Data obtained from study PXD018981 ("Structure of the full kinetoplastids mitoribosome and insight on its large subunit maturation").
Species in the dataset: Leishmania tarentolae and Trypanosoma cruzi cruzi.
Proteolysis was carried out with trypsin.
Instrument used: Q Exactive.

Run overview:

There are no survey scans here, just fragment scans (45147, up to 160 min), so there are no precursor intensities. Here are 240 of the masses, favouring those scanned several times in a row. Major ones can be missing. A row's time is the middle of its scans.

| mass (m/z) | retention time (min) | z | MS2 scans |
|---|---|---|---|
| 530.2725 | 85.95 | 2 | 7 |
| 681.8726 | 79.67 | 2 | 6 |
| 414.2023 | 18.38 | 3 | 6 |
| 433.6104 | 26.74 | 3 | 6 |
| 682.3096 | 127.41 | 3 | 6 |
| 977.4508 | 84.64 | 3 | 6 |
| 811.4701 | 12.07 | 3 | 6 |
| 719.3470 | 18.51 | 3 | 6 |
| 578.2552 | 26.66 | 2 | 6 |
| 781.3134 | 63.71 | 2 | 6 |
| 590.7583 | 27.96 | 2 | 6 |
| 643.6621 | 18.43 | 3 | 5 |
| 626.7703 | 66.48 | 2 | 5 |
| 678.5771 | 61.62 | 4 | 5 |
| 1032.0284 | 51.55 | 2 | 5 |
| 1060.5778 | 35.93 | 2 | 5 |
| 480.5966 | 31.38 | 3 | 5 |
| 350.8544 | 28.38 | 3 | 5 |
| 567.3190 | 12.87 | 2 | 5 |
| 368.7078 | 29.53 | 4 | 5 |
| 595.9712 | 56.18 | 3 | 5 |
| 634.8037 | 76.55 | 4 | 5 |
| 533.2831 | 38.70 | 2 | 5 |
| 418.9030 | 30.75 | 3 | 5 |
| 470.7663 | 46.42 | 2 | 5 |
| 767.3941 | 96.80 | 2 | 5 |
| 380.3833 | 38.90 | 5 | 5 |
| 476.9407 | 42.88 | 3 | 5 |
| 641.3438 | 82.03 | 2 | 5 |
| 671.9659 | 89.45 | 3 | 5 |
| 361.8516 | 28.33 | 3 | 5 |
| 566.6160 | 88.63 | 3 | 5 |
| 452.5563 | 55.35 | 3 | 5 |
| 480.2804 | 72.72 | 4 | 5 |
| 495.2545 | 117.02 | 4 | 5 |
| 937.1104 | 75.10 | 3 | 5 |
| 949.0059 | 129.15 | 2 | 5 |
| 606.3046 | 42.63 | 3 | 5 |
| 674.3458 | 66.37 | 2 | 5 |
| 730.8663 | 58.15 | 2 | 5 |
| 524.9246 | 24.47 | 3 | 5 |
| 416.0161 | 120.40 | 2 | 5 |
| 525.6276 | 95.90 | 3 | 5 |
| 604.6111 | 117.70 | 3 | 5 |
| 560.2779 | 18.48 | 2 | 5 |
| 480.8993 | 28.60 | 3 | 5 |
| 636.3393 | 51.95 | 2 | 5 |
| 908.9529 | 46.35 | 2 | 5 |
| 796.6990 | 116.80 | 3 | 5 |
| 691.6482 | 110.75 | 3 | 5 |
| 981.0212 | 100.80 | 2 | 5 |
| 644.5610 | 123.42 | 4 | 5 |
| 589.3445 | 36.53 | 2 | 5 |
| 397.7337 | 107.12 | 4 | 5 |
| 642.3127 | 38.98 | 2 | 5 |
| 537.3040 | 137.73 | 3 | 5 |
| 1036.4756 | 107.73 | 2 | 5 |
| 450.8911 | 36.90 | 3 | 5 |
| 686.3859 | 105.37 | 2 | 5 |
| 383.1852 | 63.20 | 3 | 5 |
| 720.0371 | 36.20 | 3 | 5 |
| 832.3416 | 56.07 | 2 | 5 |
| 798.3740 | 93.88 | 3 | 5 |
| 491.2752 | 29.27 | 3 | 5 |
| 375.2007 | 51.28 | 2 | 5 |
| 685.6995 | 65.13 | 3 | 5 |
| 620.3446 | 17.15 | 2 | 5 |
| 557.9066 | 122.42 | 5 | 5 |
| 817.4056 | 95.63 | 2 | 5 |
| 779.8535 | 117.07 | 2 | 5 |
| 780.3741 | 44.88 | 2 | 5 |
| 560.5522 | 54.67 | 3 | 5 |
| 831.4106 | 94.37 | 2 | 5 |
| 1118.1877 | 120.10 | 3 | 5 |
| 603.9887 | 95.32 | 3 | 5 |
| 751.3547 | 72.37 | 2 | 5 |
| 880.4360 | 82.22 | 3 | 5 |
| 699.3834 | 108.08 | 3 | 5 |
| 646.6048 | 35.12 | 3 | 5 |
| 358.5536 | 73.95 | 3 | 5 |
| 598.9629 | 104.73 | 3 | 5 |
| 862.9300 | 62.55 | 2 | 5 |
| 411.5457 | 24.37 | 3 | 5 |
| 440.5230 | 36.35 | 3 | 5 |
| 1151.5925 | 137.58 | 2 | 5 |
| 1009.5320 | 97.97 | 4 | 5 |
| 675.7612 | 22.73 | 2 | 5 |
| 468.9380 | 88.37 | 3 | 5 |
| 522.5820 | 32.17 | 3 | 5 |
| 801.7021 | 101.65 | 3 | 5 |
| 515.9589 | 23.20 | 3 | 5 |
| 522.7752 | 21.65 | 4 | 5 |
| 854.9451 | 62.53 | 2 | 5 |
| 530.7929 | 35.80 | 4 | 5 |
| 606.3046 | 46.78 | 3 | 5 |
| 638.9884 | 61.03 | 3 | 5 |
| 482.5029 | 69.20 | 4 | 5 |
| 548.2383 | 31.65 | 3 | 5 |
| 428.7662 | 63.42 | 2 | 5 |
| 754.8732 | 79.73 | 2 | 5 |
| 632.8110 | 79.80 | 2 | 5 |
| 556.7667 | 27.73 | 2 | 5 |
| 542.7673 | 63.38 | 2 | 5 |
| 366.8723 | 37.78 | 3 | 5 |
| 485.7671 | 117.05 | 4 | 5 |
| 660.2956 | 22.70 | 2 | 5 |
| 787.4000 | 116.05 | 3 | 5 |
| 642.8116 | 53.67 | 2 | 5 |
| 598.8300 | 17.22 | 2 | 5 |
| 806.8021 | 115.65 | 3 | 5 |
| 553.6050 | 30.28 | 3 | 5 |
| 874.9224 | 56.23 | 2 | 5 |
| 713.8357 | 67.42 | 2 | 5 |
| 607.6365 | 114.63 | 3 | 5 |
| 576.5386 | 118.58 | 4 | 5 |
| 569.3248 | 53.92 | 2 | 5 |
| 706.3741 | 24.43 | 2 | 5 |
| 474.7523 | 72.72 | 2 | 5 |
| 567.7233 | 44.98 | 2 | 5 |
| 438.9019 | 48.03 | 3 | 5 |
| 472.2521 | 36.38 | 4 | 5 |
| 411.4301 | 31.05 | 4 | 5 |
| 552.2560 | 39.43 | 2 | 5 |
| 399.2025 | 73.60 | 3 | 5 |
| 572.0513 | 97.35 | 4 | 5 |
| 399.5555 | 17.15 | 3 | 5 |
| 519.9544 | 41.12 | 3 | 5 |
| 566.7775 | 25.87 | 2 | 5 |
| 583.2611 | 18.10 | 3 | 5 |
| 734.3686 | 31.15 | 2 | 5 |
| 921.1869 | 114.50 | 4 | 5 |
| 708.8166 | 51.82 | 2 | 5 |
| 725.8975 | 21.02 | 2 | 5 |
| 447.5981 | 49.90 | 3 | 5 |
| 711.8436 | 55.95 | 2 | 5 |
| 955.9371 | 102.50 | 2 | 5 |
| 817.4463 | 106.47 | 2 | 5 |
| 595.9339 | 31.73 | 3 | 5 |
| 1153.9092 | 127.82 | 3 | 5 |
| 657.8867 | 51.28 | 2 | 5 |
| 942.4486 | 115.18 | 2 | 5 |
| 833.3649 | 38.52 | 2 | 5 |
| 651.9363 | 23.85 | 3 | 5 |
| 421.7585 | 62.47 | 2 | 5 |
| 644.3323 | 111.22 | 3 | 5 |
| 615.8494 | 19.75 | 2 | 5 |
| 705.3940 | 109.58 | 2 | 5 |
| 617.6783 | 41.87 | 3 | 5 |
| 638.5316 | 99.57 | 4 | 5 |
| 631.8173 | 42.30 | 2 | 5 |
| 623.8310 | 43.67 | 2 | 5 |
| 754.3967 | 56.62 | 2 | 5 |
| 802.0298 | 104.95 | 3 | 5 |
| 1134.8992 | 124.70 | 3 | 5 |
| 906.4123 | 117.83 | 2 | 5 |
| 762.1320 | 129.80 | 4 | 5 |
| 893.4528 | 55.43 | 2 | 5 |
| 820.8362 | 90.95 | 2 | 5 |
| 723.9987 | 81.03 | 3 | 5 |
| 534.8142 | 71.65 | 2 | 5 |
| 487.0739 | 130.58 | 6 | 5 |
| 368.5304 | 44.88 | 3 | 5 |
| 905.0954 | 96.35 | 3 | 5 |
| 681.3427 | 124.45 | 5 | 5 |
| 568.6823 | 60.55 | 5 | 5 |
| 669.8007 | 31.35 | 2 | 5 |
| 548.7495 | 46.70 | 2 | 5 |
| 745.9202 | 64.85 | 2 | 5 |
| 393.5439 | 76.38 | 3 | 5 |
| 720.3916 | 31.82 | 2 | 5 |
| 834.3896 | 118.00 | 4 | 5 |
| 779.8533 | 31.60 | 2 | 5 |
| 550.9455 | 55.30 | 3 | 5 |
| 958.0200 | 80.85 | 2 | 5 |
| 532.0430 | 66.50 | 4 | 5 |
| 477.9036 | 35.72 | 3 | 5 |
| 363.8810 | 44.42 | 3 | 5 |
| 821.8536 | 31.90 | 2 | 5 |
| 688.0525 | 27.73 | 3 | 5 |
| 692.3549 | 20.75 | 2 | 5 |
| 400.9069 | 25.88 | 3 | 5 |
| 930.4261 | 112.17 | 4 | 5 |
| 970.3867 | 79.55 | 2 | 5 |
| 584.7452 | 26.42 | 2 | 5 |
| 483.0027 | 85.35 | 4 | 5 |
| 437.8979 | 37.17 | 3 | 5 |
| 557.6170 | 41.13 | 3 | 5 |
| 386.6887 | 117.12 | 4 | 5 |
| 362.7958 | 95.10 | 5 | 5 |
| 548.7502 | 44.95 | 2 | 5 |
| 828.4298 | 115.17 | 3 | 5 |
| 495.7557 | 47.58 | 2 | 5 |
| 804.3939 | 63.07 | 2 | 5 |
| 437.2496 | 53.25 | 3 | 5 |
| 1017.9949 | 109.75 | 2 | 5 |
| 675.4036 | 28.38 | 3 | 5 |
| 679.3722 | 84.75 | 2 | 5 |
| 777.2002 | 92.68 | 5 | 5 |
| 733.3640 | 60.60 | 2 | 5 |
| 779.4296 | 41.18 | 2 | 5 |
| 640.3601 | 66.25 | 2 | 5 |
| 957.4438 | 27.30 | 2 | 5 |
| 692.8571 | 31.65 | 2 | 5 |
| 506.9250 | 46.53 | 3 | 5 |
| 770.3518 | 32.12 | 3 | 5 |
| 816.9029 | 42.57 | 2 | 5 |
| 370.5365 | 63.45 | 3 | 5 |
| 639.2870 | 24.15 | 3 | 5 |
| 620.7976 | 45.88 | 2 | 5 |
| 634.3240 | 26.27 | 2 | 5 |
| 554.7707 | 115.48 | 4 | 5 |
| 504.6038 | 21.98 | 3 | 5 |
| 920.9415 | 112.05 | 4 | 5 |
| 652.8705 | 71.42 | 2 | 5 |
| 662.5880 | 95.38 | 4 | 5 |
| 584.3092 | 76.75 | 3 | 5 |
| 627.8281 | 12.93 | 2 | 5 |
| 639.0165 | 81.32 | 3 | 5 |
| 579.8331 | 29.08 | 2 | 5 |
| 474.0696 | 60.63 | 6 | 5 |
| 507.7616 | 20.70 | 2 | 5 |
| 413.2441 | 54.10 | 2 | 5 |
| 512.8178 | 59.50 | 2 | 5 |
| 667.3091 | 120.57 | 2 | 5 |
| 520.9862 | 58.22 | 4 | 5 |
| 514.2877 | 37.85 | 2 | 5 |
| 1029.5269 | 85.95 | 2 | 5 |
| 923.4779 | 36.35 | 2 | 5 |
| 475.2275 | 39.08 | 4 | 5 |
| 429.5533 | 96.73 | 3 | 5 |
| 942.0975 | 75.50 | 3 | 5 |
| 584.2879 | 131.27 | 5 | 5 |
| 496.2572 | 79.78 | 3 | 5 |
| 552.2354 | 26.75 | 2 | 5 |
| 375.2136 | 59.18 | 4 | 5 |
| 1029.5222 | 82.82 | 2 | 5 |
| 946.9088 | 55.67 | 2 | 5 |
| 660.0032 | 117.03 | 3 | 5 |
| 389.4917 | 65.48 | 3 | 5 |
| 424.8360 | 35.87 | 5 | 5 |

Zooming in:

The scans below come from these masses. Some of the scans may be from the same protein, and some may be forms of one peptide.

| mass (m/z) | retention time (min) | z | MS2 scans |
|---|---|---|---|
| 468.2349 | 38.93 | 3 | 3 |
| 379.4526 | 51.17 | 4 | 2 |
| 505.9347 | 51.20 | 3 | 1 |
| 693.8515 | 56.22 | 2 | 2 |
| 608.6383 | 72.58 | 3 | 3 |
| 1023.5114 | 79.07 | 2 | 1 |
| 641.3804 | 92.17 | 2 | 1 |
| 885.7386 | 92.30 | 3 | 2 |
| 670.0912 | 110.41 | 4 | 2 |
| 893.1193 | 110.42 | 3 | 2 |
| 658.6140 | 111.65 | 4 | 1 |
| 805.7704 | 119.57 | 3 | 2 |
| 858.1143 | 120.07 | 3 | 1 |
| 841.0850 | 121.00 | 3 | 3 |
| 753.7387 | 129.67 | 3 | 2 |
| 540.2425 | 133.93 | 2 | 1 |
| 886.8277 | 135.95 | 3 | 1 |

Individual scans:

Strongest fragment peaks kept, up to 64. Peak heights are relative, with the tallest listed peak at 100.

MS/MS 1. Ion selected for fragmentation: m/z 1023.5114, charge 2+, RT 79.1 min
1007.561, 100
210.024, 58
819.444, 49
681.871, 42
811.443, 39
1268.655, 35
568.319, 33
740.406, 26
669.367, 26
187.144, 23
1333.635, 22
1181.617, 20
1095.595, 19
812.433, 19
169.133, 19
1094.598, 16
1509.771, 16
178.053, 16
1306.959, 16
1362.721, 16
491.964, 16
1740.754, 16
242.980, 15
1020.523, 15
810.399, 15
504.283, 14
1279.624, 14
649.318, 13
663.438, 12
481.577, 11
Assigned peaks: -
Possible identities: none found

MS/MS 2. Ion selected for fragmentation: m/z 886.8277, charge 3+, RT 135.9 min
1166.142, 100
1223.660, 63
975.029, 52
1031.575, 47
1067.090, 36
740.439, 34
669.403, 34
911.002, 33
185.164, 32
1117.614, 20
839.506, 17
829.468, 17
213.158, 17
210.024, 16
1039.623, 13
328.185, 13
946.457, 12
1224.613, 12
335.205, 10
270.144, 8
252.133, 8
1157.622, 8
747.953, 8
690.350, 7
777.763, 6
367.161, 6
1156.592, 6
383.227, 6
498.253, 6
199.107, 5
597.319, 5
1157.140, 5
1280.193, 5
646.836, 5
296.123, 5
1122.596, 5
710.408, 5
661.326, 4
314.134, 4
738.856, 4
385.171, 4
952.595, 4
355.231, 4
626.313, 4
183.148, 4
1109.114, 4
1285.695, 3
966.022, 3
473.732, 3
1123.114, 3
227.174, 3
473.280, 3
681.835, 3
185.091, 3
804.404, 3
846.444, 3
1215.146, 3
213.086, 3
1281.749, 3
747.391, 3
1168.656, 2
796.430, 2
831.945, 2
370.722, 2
Assigned peaks:
473.280	y4
669.403	y6 +PV
335.205	y6(2+)
740.439	y7 +A
370.722	y7(2+)
839.506	y8 +V
952.595	y9 +L
1039.623	y10 +S
1168.656	y11 +E
1281.749	y12 +L
829.468	y15(2+) +YGR
911.002	y16(2+) +Y
975.029	y17(2+) +Q
1031.575	y18(2+) +L
1067.090	y19(2+) +A
1117.614	y20(2+) +T
1166.142	y21(2+) +P
777.763	y21(3+)
1223.660	y22(2+) +D
1280.193	y23(2+) +L
213.158	b2 +VL
328.185	b3 +D
597.319	b6 +PTA
710.408	b7 +L
1157.622	b21(2+)
966.022	y17-18(2+)
1109.114	y20-17(2+)
1157.140	y21-18(2+)
1215.146	y22-17(2+)
185.164	a2
185.091	internal DP-28
199.107	internal PT
213.086	internal DP
252.133	internal PTA-18
270.144	internal PTA
296.123	internal DPT-18
314.134	internal DPT
383.227	internal PTAL
385.171	internal DPTA
Possible identities:
  VLDPTALQYYGRLESLVAPVQAVR, very high
Source protein: Uncharacterized protein (C4B63_31g65, A0A2V2VD20, Trypanosoma cruzi)

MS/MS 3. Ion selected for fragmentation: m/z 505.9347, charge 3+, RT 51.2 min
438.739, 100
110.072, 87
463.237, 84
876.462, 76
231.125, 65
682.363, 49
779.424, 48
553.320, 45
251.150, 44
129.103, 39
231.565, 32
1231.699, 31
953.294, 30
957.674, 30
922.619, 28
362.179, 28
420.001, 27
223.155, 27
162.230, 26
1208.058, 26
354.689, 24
Assigned peaks:
553.320	y4
682.363	y5 +E
779.424	y6 +P
876.462	y7 +P
438.739	y7(2+)
223.155	internal HL-28
251.150	internal HL
110.072	H immonium
Possible identities:
  KHLEMPPEHQLR at M+1, high
Source protein: a variant or close relative of Uncharacterized protein (C4B63_31g65, A0A2V2VD20, Trypanosoma cruzi)

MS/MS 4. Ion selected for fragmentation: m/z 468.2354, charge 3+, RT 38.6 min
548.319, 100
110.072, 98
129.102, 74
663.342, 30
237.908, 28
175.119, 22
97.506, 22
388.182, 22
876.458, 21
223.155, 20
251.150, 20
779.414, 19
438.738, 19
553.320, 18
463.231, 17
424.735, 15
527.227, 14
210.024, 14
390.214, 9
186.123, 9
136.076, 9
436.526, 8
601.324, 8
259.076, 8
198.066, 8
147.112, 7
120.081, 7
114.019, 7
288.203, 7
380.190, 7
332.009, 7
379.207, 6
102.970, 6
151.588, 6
Assigned peaks:
175.119	y1 +R
288.203	y2 +L
553.320	y4 +HQ
779.414	y6 +PE
390.214	y6(2+)
438.738	y7(2+) +P
251.150	b2 +HL
380.190	b3 +E
527.227	b4 +M[+15.9949]
463.231	b4-64
223.155	a2
379.207	internal HQL
110.072	H immonium
Possible identities:
  HLEM[+15.9949]PPEHQLR, very high
Source protein: a variant or close relative of Uncharacterized protein (C4B63_31g65, A0A2V2VD20, Trypanosoma cruzi)

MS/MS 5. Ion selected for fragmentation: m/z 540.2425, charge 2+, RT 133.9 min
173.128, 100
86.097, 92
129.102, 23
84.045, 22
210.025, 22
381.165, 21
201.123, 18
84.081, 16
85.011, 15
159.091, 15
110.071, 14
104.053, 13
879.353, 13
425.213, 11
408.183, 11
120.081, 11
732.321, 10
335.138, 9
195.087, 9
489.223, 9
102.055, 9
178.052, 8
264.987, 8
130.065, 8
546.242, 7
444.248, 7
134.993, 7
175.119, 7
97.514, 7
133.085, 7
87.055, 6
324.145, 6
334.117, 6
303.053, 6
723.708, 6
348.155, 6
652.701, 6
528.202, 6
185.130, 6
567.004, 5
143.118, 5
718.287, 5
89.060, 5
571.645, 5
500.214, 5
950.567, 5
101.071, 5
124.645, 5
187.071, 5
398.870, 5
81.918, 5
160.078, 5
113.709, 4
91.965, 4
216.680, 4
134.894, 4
Assigned peaks:
489.223	y3 +HWF
546.242	y4 +G
732.321	y5 +W
879.353	y6 +M[+15.9949]
201.123	b2 +SL
348.155	b3 +M[+15.9949]
173.128	a2
195.087	internal GH
324.145	internal HW
334.117	internal M[+15.9949]W
381.165	internal WGH
528.202	internal M[+15.9949]WGH
86.097	L/I immonium
104.053	M immonium
110.071	H immonium
120.081	F immonium
159.091	W immonium
Possible identities:
  SLM[+15.9949]WGHWF, high
Source protein: Uncharacterized protein (C4B63_31g65, A0A2V2VD20, Trypanosoma cruzi)

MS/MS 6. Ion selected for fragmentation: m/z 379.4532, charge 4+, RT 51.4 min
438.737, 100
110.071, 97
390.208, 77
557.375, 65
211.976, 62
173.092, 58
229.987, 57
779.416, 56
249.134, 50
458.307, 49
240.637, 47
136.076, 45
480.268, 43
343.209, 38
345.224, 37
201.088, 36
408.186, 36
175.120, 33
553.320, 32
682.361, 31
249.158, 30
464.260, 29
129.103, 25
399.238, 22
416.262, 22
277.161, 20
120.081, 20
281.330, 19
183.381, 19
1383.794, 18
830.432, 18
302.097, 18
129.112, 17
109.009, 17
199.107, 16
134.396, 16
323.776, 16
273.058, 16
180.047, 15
Relative to scan 4, this peptide measures about 112.10 Da heavier. Shared peaks include that scan's y1, y4, y6, y6(2+) and y7(2+).
Assigned peaks:
175.120	y1 +R
416.262	y3 +QL
553.320	y4 +H
277.161	y4(2+)
682.361	y5 +E
779.416	y6 +P
390.208	y6(2+)
438.737	y7(2+) +P
399.238	y3-17
249.134	b2-17
110.071	H immonium
129.112	R immonium
Possible identities:
  KHLEMPPEHQLR, very high
Source protein: a variant or close relative of Uncharacterized protein (C4B63_31g65, A0A2V2VD20, Trypanosoma cruzi)

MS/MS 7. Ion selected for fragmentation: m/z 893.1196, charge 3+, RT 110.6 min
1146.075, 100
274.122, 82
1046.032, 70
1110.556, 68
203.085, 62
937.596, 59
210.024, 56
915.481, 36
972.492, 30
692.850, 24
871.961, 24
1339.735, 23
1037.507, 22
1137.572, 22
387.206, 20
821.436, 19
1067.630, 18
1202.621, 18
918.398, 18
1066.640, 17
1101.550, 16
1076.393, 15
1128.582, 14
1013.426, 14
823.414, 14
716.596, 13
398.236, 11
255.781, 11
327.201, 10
Assigned peaks:
937.596	y8
1066.640	y9 +E
1339.735	y11 +SW
821.436	y14(2+) +SNT
871.961	y15(2+) +T
915.481	y16(2+) +S
972.492	y17(2+) +N
1046.032	y18(2+) +F
1110.556	y19(2+) +E
1146.075	y20(2+) +A
1202.621	y21(2+) +L
203.085	b2 +AM
274.122	b3 +A
387.206	b4 +L
1037.507	y18-17(2+)
1101.550	y19-18(2+)
1137.572	y20-17(2+)
918.398	b9-17
Possible identities:
  AMALAEFNSTSNTSWEPKLQAPKR, very high
Source protein: Uncharacterized protein (C4B63_31g65, A0A2V2VD20, Trypanosoma cruzi)

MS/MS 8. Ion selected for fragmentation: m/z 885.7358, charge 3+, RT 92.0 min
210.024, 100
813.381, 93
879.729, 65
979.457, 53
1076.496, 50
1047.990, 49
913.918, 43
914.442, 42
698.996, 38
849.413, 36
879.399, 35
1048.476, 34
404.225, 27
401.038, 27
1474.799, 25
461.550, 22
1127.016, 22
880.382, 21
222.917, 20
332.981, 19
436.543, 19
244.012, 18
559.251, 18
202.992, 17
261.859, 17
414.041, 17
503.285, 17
Assigned peaks: -
Possible identities: unassigned

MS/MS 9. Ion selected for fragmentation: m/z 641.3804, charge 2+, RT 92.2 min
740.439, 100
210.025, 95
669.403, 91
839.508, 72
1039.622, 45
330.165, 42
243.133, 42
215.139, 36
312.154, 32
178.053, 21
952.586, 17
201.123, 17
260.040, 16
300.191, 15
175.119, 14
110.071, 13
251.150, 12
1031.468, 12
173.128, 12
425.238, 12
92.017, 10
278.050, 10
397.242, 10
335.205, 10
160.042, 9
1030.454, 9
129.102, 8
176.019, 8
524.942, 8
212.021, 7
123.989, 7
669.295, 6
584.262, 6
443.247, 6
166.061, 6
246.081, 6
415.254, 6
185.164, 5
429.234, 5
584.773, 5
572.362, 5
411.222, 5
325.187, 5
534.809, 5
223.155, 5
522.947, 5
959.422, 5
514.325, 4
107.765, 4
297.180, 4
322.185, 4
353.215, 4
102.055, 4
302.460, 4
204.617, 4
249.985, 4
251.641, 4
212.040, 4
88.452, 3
Compared with scan 2, the neutral mass is about 1376.72 Da lighter. The peaks in common include that scan's y6, y6(2+), y7, y8, y9 and y10.
Assigned peaks:
175.119	y1 +R
669.403	y6
335.205	y6(2+)
740.439	y7 +A
839.508	y8 +V
952.586	y9 +L
1039.622	y10 +S
243.133	b2 +LE
330.165	b3 +S
443.247	b4 +L
312.154	b3-18
425.238	b4-18
215.139	a2
415.254	a4
173.128	internal SL-28
201.123	internal SL
300.191	internal SLV
325.187	internal PVQ
429.234	internal ESLV
102.055	E immonium
Possible identities:
  LESLVAPVQAVR, very high
Source protein: Uncharacterized protein (C4B63_31g65, A0A2V2VD20, Trypanosoma cruzi)

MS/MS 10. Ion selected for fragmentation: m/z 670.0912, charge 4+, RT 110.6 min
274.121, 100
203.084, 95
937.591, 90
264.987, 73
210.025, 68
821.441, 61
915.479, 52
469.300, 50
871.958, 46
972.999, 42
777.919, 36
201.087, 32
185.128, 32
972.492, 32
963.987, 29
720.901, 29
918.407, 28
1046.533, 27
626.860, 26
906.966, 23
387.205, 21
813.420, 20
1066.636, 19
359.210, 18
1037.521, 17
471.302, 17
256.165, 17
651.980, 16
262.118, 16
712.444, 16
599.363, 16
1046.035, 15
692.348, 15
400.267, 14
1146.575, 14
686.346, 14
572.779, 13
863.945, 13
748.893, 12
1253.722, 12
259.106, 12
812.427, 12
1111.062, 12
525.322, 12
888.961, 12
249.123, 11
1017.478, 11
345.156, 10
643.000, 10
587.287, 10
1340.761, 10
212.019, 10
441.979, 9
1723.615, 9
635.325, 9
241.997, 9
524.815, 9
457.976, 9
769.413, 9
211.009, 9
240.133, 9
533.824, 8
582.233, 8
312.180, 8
The same neutral mass as scan 7, in a different charge state and at about the same time. Shared peaks include that scan's b4, y8, y9, y14(2+), y15(2+), y16(2+), y17(2+) and y18(2+).
Assigned peaks:
400.267	y3 +PKR
471.302	y4 +A
599.363	y5 +Q
712.444	y6 +L
937.591	y8 +PK
469.300	y8(2+)
1066.636	y9 +E
533.824	y9(2+)
626.860	y10(2+) +W
720.901	y12(2+) +TS
777.919	y13(2+) +N
821.441	y14(2+) +S
871.958	y15(2+) +T
915.479	y16(2+) +S
972.492	y17(2+) +N
1046.035	y18(2+) +F
203.084	b2 +AM
274.121	b3 +A
387.205	b4 +L
587.287	b6 +AE
524.815	y9-18(2+)
769.413	y13-17(2+)
812.427	y14-18(2+)
906.966	y16-17(2+)
963.987	y17-17(2+)
1037.521	y18-17(2+)
918.407	b9-17
359.210	a4
185.128	internal AL
201.087	internal AE
256.165	internal ALA
262.118	internal FN
972.999	y17(2+) iso1
1046.533	y18(2+) iso1
Possible identities:
  AMALAEFNSTSNTSWEPKLQAPKR, very high
Source protein: Uncharacterized protein (C4B63_31g65, A0A2V2VD20, Trypanosoma cruzi)

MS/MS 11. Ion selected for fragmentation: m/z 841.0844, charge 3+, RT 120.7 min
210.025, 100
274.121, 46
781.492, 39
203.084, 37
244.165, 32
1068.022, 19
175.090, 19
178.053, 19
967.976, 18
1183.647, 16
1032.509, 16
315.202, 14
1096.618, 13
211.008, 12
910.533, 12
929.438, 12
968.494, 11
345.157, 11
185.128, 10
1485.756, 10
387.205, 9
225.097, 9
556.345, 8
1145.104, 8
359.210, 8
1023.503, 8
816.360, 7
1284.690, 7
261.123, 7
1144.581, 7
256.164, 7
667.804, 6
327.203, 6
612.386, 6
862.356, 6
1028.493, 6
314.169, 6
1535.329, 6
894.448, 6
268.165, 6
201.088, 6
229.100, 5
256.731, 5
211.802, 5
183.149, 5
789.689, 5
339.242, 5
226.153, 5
Relative to scan 10, the neutral mass is about 156.10 Da lighter. Shared peaks include that scan's b2, b3 and b4. Shifted by that mass: scan 10's y3 to 244.165 (y2 here), y4 to 315.202 (y3 here), y6 to 556.345 (y5 here), y8 to 781.492 (y7 here), y9 to 910.533 (y8 here).
Assigned peaks:
244.165	y2 +PK
315.202	y3 +A
556.345	y5 +LQ
781.492	y7 +PK
910.533	y8 +E
1096.618	y9 +W
1183.647	y10 +S
1284.690	y11 +T
1485.756	y13 +SN
894.448	y16(2+) +NST
967.976	y17(2+) +F
1032.509	y18(2+) +E
1068.022	y19(2+) +A
203.084	b2 +AM
274.121	b3 +A
387.205	b4 +L
226.153	y2-18
1023.503	y18-18(2+)
175.090	a2
359.210	a4
185.128	internal AL
201.088	internal AE
256.164	internal ALA
314.169	internal LAE
Possible identities:
  AMALAEFNSTSNTSWEPKLQAPK, very high
Source protein: Uncharacterized protein (C4B63_31g65, A0A2V2VD20, Trypanosoma cruzi)

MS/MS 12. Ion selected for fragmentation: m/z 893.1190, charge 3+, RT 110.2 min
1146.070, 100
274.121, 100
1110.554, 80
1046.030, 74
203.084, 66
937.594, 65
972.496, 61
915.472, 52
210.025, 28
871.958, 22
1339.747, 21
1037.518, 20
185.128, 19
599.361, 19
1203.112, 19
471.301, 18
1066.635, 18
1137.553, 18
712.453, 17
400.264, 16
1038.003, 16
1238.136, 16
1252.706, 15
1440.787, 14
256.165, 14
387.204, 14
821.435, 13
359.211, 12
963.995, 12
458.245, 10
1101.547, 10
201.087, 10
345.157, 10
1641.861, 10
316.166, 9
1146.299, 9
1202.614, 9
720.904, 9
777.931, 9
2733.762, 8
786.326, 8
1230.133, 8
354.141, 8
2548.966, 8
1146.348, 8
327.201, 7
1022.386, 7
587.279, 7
The same neutral mass as scan 10, in a different charge state and at about the same time. Recurring here: scan 10's y9, y12(2+), y13(2+), y14(2+), y15(2+), y16(2+), y17(2+) and y18(2+).
Assigned peaks:
400.264	y3 +PKR
471.301	y4 +A
599.361	y5 +Q
712.453	y6 +L
937.594	y8 +PK
1066.635	y9 +E
1252.706	y10 +W
1339.747	y11 +S
1440.787	y12 +T
720.904	y12(2+)
777.931	y13(2+) +N
1641.861	y14 +S
821.435	y14(2+)
871.958	y15(2+) +T
915.472	y16(2+) +S
972.496	y17(2+) +N
1046.030	y18(2+) +F
1110.554	y19(2+) +E
1146.070	y20(2+) +A
1202.614	y21(2+) +L
1238.136	y22(2+) +A
203.084	b2 +AM
274.121	b3 +A
387.204	b4 +L
458.245	b5 +A
587.279	b6 +E
963.995	y17-17(2+)
1037.518	y18-17(2+)
1101.547	y19-18(2+)
1137.553	y20-17(2+)
359.211	a4
185.128	internal AL
201.087	internal AE
256.165	internal ALA
316.166	internal MAL
1203.112	y21(2+) iso1
Possible identities:
  AMALAEFNSTSNTSWEPKLQAPKR, very high
Source protein: Uncharacterized protein (C4B63_31g65, A0A2V2VD20, Trypanosoma cruzi)

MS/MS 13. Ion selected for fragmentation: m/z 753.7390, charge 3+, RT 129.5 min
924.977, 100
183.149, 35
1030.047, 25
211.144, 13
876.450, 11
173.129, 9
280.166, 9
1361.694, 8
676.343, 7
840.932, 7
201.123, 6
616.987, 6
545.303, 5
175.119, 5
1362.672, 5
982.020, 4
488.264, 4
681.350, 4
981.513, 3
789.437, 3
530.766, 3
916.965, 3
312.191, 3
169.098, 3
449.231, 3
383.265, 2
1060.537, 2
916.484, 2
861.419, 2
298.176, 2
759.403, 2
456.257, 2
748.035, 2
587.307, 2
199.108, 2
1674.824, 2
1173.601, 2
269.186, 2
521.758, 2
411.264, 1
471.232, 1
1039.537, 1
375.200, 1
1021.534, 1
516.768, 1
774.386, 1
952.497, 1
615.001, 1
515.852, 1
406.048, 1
Assigned peaks:
175.119	y1 +R
375.200	y3 +AE
545.303	y5 +GL
676.343	y6 +M
789.437	y7 +L
952.497	y8 +Y
1039.537	y9 +S
1361.694	y12 +PPQ
681.350	y12(2+)
759.403	y13(2+) +R
840.932	y14(2+) +Y
876.450	y15(2+) +A
924.977	y16(2+) +P
981.513	y17(2+) +L
1030.047	y18(2+) +P
201.123	b2 +VT
298.176	b3 +P
411.264	b4 +L
1021.534	y18-17(2+)
280.166	b3-18
173.129	a2
383.265	a4
169.098	internal PA
183.149	internal PL-28
199.108	internal TP
211.144	internal PL
312.191	internal TPL
488.264	internal PAYR
982.020	y17(2+) iso1
Possible identities:
  VTPLPAYRPPQSYLMGLAER, very high
Source protein: Uncharacterized protein (C4B63_31g65, A0A2V2VD20, Trypanosoma cruzi)

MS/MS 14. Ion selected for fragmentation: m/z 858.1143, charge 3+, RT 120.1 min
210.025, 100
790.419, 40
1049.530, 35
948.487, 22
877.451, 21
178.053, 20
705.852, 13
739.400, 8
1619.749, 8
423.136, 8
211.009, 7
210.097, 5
Assigned peaks:
790.419	y8
877.451	y9 +S
948.487	y10 +A
1049.530	y11 +T
705.852	b13(2+)
Possible identities:
  IADLSHLKEMGSQITASPGSVGFAR, low
Source protein: Putative GTP-binding protein (C3747_110g55, A0A2V2WGR0, Trypanosoma cruzi), if the peptide is right

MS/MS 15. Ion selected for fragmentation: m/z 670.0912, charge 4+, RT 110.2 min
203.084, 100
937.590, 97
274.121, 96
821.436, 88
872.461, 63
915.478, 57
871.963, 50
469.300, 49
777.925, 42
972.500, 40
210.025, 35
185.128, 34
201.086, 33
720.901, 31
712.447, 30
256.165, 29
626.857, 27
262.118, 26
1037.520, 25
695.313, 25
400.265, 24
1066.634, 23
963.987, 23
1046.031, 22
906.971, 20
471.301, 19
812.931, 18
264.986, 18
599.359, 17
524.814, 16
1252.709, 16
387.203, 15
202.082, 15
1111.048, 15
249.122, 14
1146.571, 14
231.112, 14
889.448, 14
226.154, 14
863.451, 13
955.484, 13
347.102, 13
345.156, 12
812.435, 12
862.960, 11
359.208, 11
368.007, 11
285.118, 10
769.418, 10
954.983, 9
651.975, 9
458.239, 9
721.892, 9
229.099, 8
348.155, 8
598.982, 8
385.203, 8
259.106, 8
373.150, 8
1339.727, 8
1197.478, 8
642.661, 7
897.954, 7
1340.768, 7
Same precursor as scan 10 and at about the same time. The peaks in common include scan 10's y10(2+), y12(2+), y13(2+), y14(2+), y15(2+), y16(2+), y17(2+) and y18(2+).
Assigned peaks:
400.265	y3 +PKR
471.301	y4 +A
599.359	y5 +Q
712.447	y6 +L
937.590	y8 +PK
469.300	y8(2+)
1066.634	y9 +E
1252.709	y10 +W
626.857	y10(2+)
720.901	y12(2+) +TS
777.925	y13(2+) +N
821.436	y14(2+) +S
871.963	y15(2+) +T
915.478	y16(2+) +S
972.500	y17(2+) +N
1046.031	y18(2+) +F
203.084	b2 +AM
274.121	b3 +A
387.203	b4 +L
458.239	b5 +A
524.814	y9-18(2+)
812.435	y14-18(2+)
812.931	y14-17(2+)
862.960	y15-18(2+)
863.451	y15-17(2+)
906.971	y16-17(2+)
963.987	y17-17(2+)
1037.520	y18-17(2+)
359.208	a4
185.128	internal AL
201.086	internal AE
202.082	internal NS
226.154	internal PK
256.165	internal ALA
262.118	internal FN
348.155	internal AEF
872.461	y15(2+) iso1
Possible identities:
  AMALAEFNSTSNTSWEPKLQAPKR, very high
Source protein: Uncharacterized protein (C4B63_31g65, A0A2V2VD20, Trypanosoma cruzi)

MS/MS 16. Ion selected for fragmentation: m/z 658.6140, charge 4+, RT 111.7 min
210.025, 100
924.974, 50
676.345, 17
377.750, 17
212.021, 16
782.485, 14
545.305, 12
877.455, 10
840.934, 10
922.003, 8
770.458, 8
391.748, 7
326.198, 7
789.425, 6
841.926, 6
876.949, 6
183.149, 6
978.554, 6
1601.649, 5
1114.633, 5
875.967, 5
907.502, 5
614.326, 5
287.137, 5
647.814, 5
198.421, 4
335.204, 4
Assigned peaks:
545.305	y5
676.345	y6 +M
789.425	y7 +L
840.934	y14(2+)
924.974	y16(2+) +PA
335.204	b6(2+)
782.485	b7 +L
391.748	b7(2+)
287.137	y2-17
326.198	b6-18(2+)
Possible identities:
  SKRVTPLPAYRPPQSYLMGLAER at M+1, high
Source protein: Uncharacterized protein (C4B63_31g65, A0A2V2VD20, Trypanosoma cruzi)

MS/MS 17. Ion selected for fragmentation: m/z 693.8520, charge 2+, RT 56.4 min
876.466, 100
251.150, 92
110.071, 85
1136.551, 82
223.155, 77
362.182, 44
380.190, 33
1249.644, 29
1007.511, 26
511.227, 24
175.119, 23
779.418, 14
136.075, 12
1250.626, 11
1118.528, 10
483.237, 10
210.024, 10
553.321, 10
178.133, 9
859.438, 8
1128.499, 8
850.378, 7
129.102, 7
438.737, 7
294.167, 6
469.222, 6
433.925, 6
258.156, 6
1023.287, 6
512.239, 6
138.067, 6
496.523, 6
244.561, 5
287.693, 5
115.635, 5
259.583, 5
Against scan 4, the neutral mass is about 15.99 Da lighter. Recurring here: scan 4's b2, b3, y1, y4, y6 and y7(2+). Moved by the same mass: scan 4's b4 to 511.227.
Assigned peaks:
175.119	y1 +R
553.321	y4 +HQL
779.418	y6 +PE
876.466	y7 +P
438.737	y7(2+)
1007.511	y8 +M
1136.551	y9 +E
1249.644	y10 +L
251.150	b2 +HL
380.190	b3 +E
511.227	b4 +M
859.438	y7-17
1118.528	y9-18
362.182	b3-18
223.155	a2
483.237	a4
110.071	H immonium
Possible identities:
  HLEMPPEHQLR, very high
Source protein: a variant or close relative of Uncharacterized protein (C4B63_31g65, A0A2V2VD20, Trypanosoma cruzi)

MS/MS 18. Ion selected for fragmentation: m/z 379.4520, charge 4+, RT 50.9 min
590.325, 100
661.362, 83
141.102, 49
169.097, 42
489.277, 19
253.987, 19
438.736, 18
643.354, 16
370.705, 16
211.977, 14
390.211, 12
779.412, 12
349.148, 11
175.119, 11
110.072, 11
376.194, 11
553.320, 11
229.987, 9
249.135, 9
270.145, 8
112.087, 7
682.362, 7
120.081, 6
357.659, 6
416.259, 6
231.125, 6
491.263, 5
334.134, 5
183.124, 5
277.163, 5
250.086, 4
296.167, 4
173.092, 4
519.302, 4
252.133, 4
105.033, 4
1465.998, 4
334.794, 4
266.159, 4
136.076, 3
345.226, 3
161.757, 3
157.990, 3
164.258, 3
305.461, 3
Same precursor as scan 6. The peaks in common include scan 6's y1, y3, y4, y4(2+), y5, y6, y6(2+) and y7(2+).
Assigned peaks:
175.119	y1 +R
416.259	y3 +QL
553.320	y4 +H
277.163	y4(2+)
682.362	y5 +E
779.412	y6 +P
390.211	y6(2+)
438.736	y7(2+) +P
266.159	b2 +KH
249.135	b2-17
491.263	b4-17
110.072	H immonium
112.087	R-17 immonium
Possible identities:
  KHLEMPPEHQLR, very high
Source protein: a variant or close relative of Uncharacterized protein (C4B63_31g65, A0A2V2VD20, Trypanosoma cruzi)

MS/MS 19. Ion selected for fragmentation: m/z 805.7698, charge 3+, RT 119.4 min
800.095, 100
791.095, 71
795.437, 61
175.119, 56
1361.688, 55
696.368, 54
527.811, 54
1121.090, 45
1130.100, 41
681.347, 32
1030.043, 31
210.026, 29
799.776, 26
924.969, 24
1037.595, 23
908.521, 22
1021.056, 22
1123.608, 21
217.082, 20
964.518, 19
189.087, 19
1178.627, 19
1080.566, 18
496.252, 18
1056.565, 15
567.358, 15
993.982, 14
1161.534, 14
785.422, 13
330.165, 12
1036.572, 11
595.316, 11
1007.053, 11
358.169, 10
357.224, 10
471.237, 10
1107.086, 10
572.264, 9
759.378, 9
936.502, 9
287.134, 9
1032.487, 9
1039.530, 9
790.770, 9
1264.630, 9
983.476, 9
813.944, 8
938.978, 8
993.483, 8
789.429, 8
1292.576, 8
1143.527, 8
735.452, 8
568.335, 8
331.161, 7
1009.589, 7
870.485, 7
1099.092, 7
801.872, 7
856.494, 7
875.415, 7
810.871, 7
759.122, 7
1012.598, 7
Compared with scan 13, the neutral mass is about 156.09 Da heavier. Shared peaks include that scan's y1, y7, y9, y12, y12(2+), y16(2+) and y18(2+). Moved by the same mass: that scan's b2 to 357.224 (b3 here), b4 to 567.358 (b5 here).
Assigned peaks:
175.119	y1 +R
789.429	y7
1039.530	y9 +SY
1264.630	y11 +PQ
1361.688	y12 +P
681.347	y12(2+)
924.969	y16(2+)
1030.043	y18(2+) +PL
1080.566	y19(2+) +T
1130.100	y20(2+) +V
357.224	b3 +RVT
567.358	b5 +PL
735.452	b7 +PA
527.811	b9(2+) +YR
813.944	b14(2+)
870.485	b15(2+) +L
964.518	b17(2+) +MG
1021.056	b18(2+) +L
1056.565	b19(2+) +A
1121.090	b20(2+) +E
287.134	y2-17
358.169	y3-17
330.165	y6-17(2+)
1037.595	b9-17
800.095	precursor-17(3+)
Possible identities:
  RVTPLPAYRPPQSYLMGLAER, very high
Source protein: Uncharacterized protein (C4B63_31g65, A0A2V2VD20, Trypanosoma cruzi)

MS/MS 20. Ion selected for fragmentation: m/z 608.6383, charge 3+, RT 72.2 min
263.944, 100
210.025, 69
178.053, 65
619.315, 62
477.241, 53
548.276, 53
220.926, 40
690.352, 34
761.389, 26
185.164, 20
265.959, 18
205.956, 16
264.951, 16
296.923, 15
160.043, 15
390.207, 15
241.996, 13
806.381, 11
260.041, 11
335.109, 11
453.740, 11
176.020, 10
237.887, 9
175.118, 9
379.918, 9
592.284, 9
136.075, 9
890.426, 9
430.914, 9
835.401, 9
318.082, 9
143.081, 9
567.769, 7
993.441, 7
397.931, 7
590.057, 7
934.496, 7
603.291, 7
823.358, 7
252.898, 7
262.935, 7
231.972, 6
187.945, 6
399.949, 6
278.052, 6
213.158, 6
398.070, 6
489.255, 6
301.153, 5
Assigned peaks: -
Possible identities: none found

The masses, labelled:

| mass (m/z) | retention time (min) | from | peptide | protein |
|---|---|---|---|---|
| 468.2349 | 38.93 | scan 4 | HLEM[+15.9949]PPEHQLR | a variant or close relative of Uncharacterized protein (A0A2V2VD20) |
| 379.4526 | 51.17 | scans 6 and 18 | KHLEMPPEHQLR | a variant or close relative of Uncharacterized protein (A0A2V2VD20) |
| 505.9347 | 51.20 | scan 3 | KHLEMPPEHQLR at M+1 | a variant or close relative of Uncharacterized protein (A0A2V2VD20) |
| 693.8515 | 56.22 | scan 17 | HLEMPPEHQLR | a variant or close relative of Uncharacterized protein (A0A2V2VD20) |
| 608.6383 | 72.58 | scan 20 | unassigned | - |
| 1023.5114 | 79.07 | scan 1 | unassigned | - |
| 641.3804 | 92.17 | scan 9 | LESLVAPVQAVR | Uncharacterized protein (A0A2V2VD20) |
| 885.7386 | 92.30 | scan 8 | unassigned | - |
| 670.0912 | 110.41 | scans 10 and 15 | AMALAEFNSTSNTSWEPKLQAPKR | Uncharacterized protein (A0A2V2VD20) |
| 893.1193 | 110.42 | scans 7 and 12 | AMALAEFNSTSNTSWEPKLQAPKR | Uncharacterized protein (A0A2V2VD20) |
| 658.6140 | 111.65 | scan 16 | SKRVTPLPAYRPPQSYLMGLAER at M+1 | Uncharacterized protein (A0A2V2VD20) |
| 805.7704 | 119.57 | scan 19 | RVTPLPAYRPPQSYLMGLAER | Uncharacterized protein (A0A2V2VD20) |
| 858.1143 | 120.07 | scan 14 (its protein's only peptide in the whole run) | IADLSHLKEMGSQITASPGSVGFAR (uncertain) | Putative GTP-binding protein (A0A2V2WGR0), if the peptide is right (rests on one peptide) |
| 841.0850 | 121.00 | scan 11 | AMALAEFNSTSNTSWEPKLQAPK | Uncharacterized protein (A0A2V2VD20) |
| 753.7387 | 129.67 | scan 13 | VTPLPAYRPPQSYLMGLAER | Uncharacterized protein (A0A2V2VD20) |
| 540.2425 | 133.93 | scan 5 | SLM[+15.9949]WGHWF | Uncharacterized protein (A0A2V2VD20) |
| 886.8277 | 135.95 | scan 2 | VLDPTALQYYGRLESLVAPVQAVR | Uncharacterized protein (A0A2V2VD20) |

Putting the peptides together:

- Scans 2, 3, 4, 5, 6, 7, 9, 10, 11, 12, 13, 15, 16, 17, 18 and 19: 10 peptides of Uncharacterized protein (C4B63_31g65, A0A2V2VD20, Trypanosoma cruzi) or of its close relatives.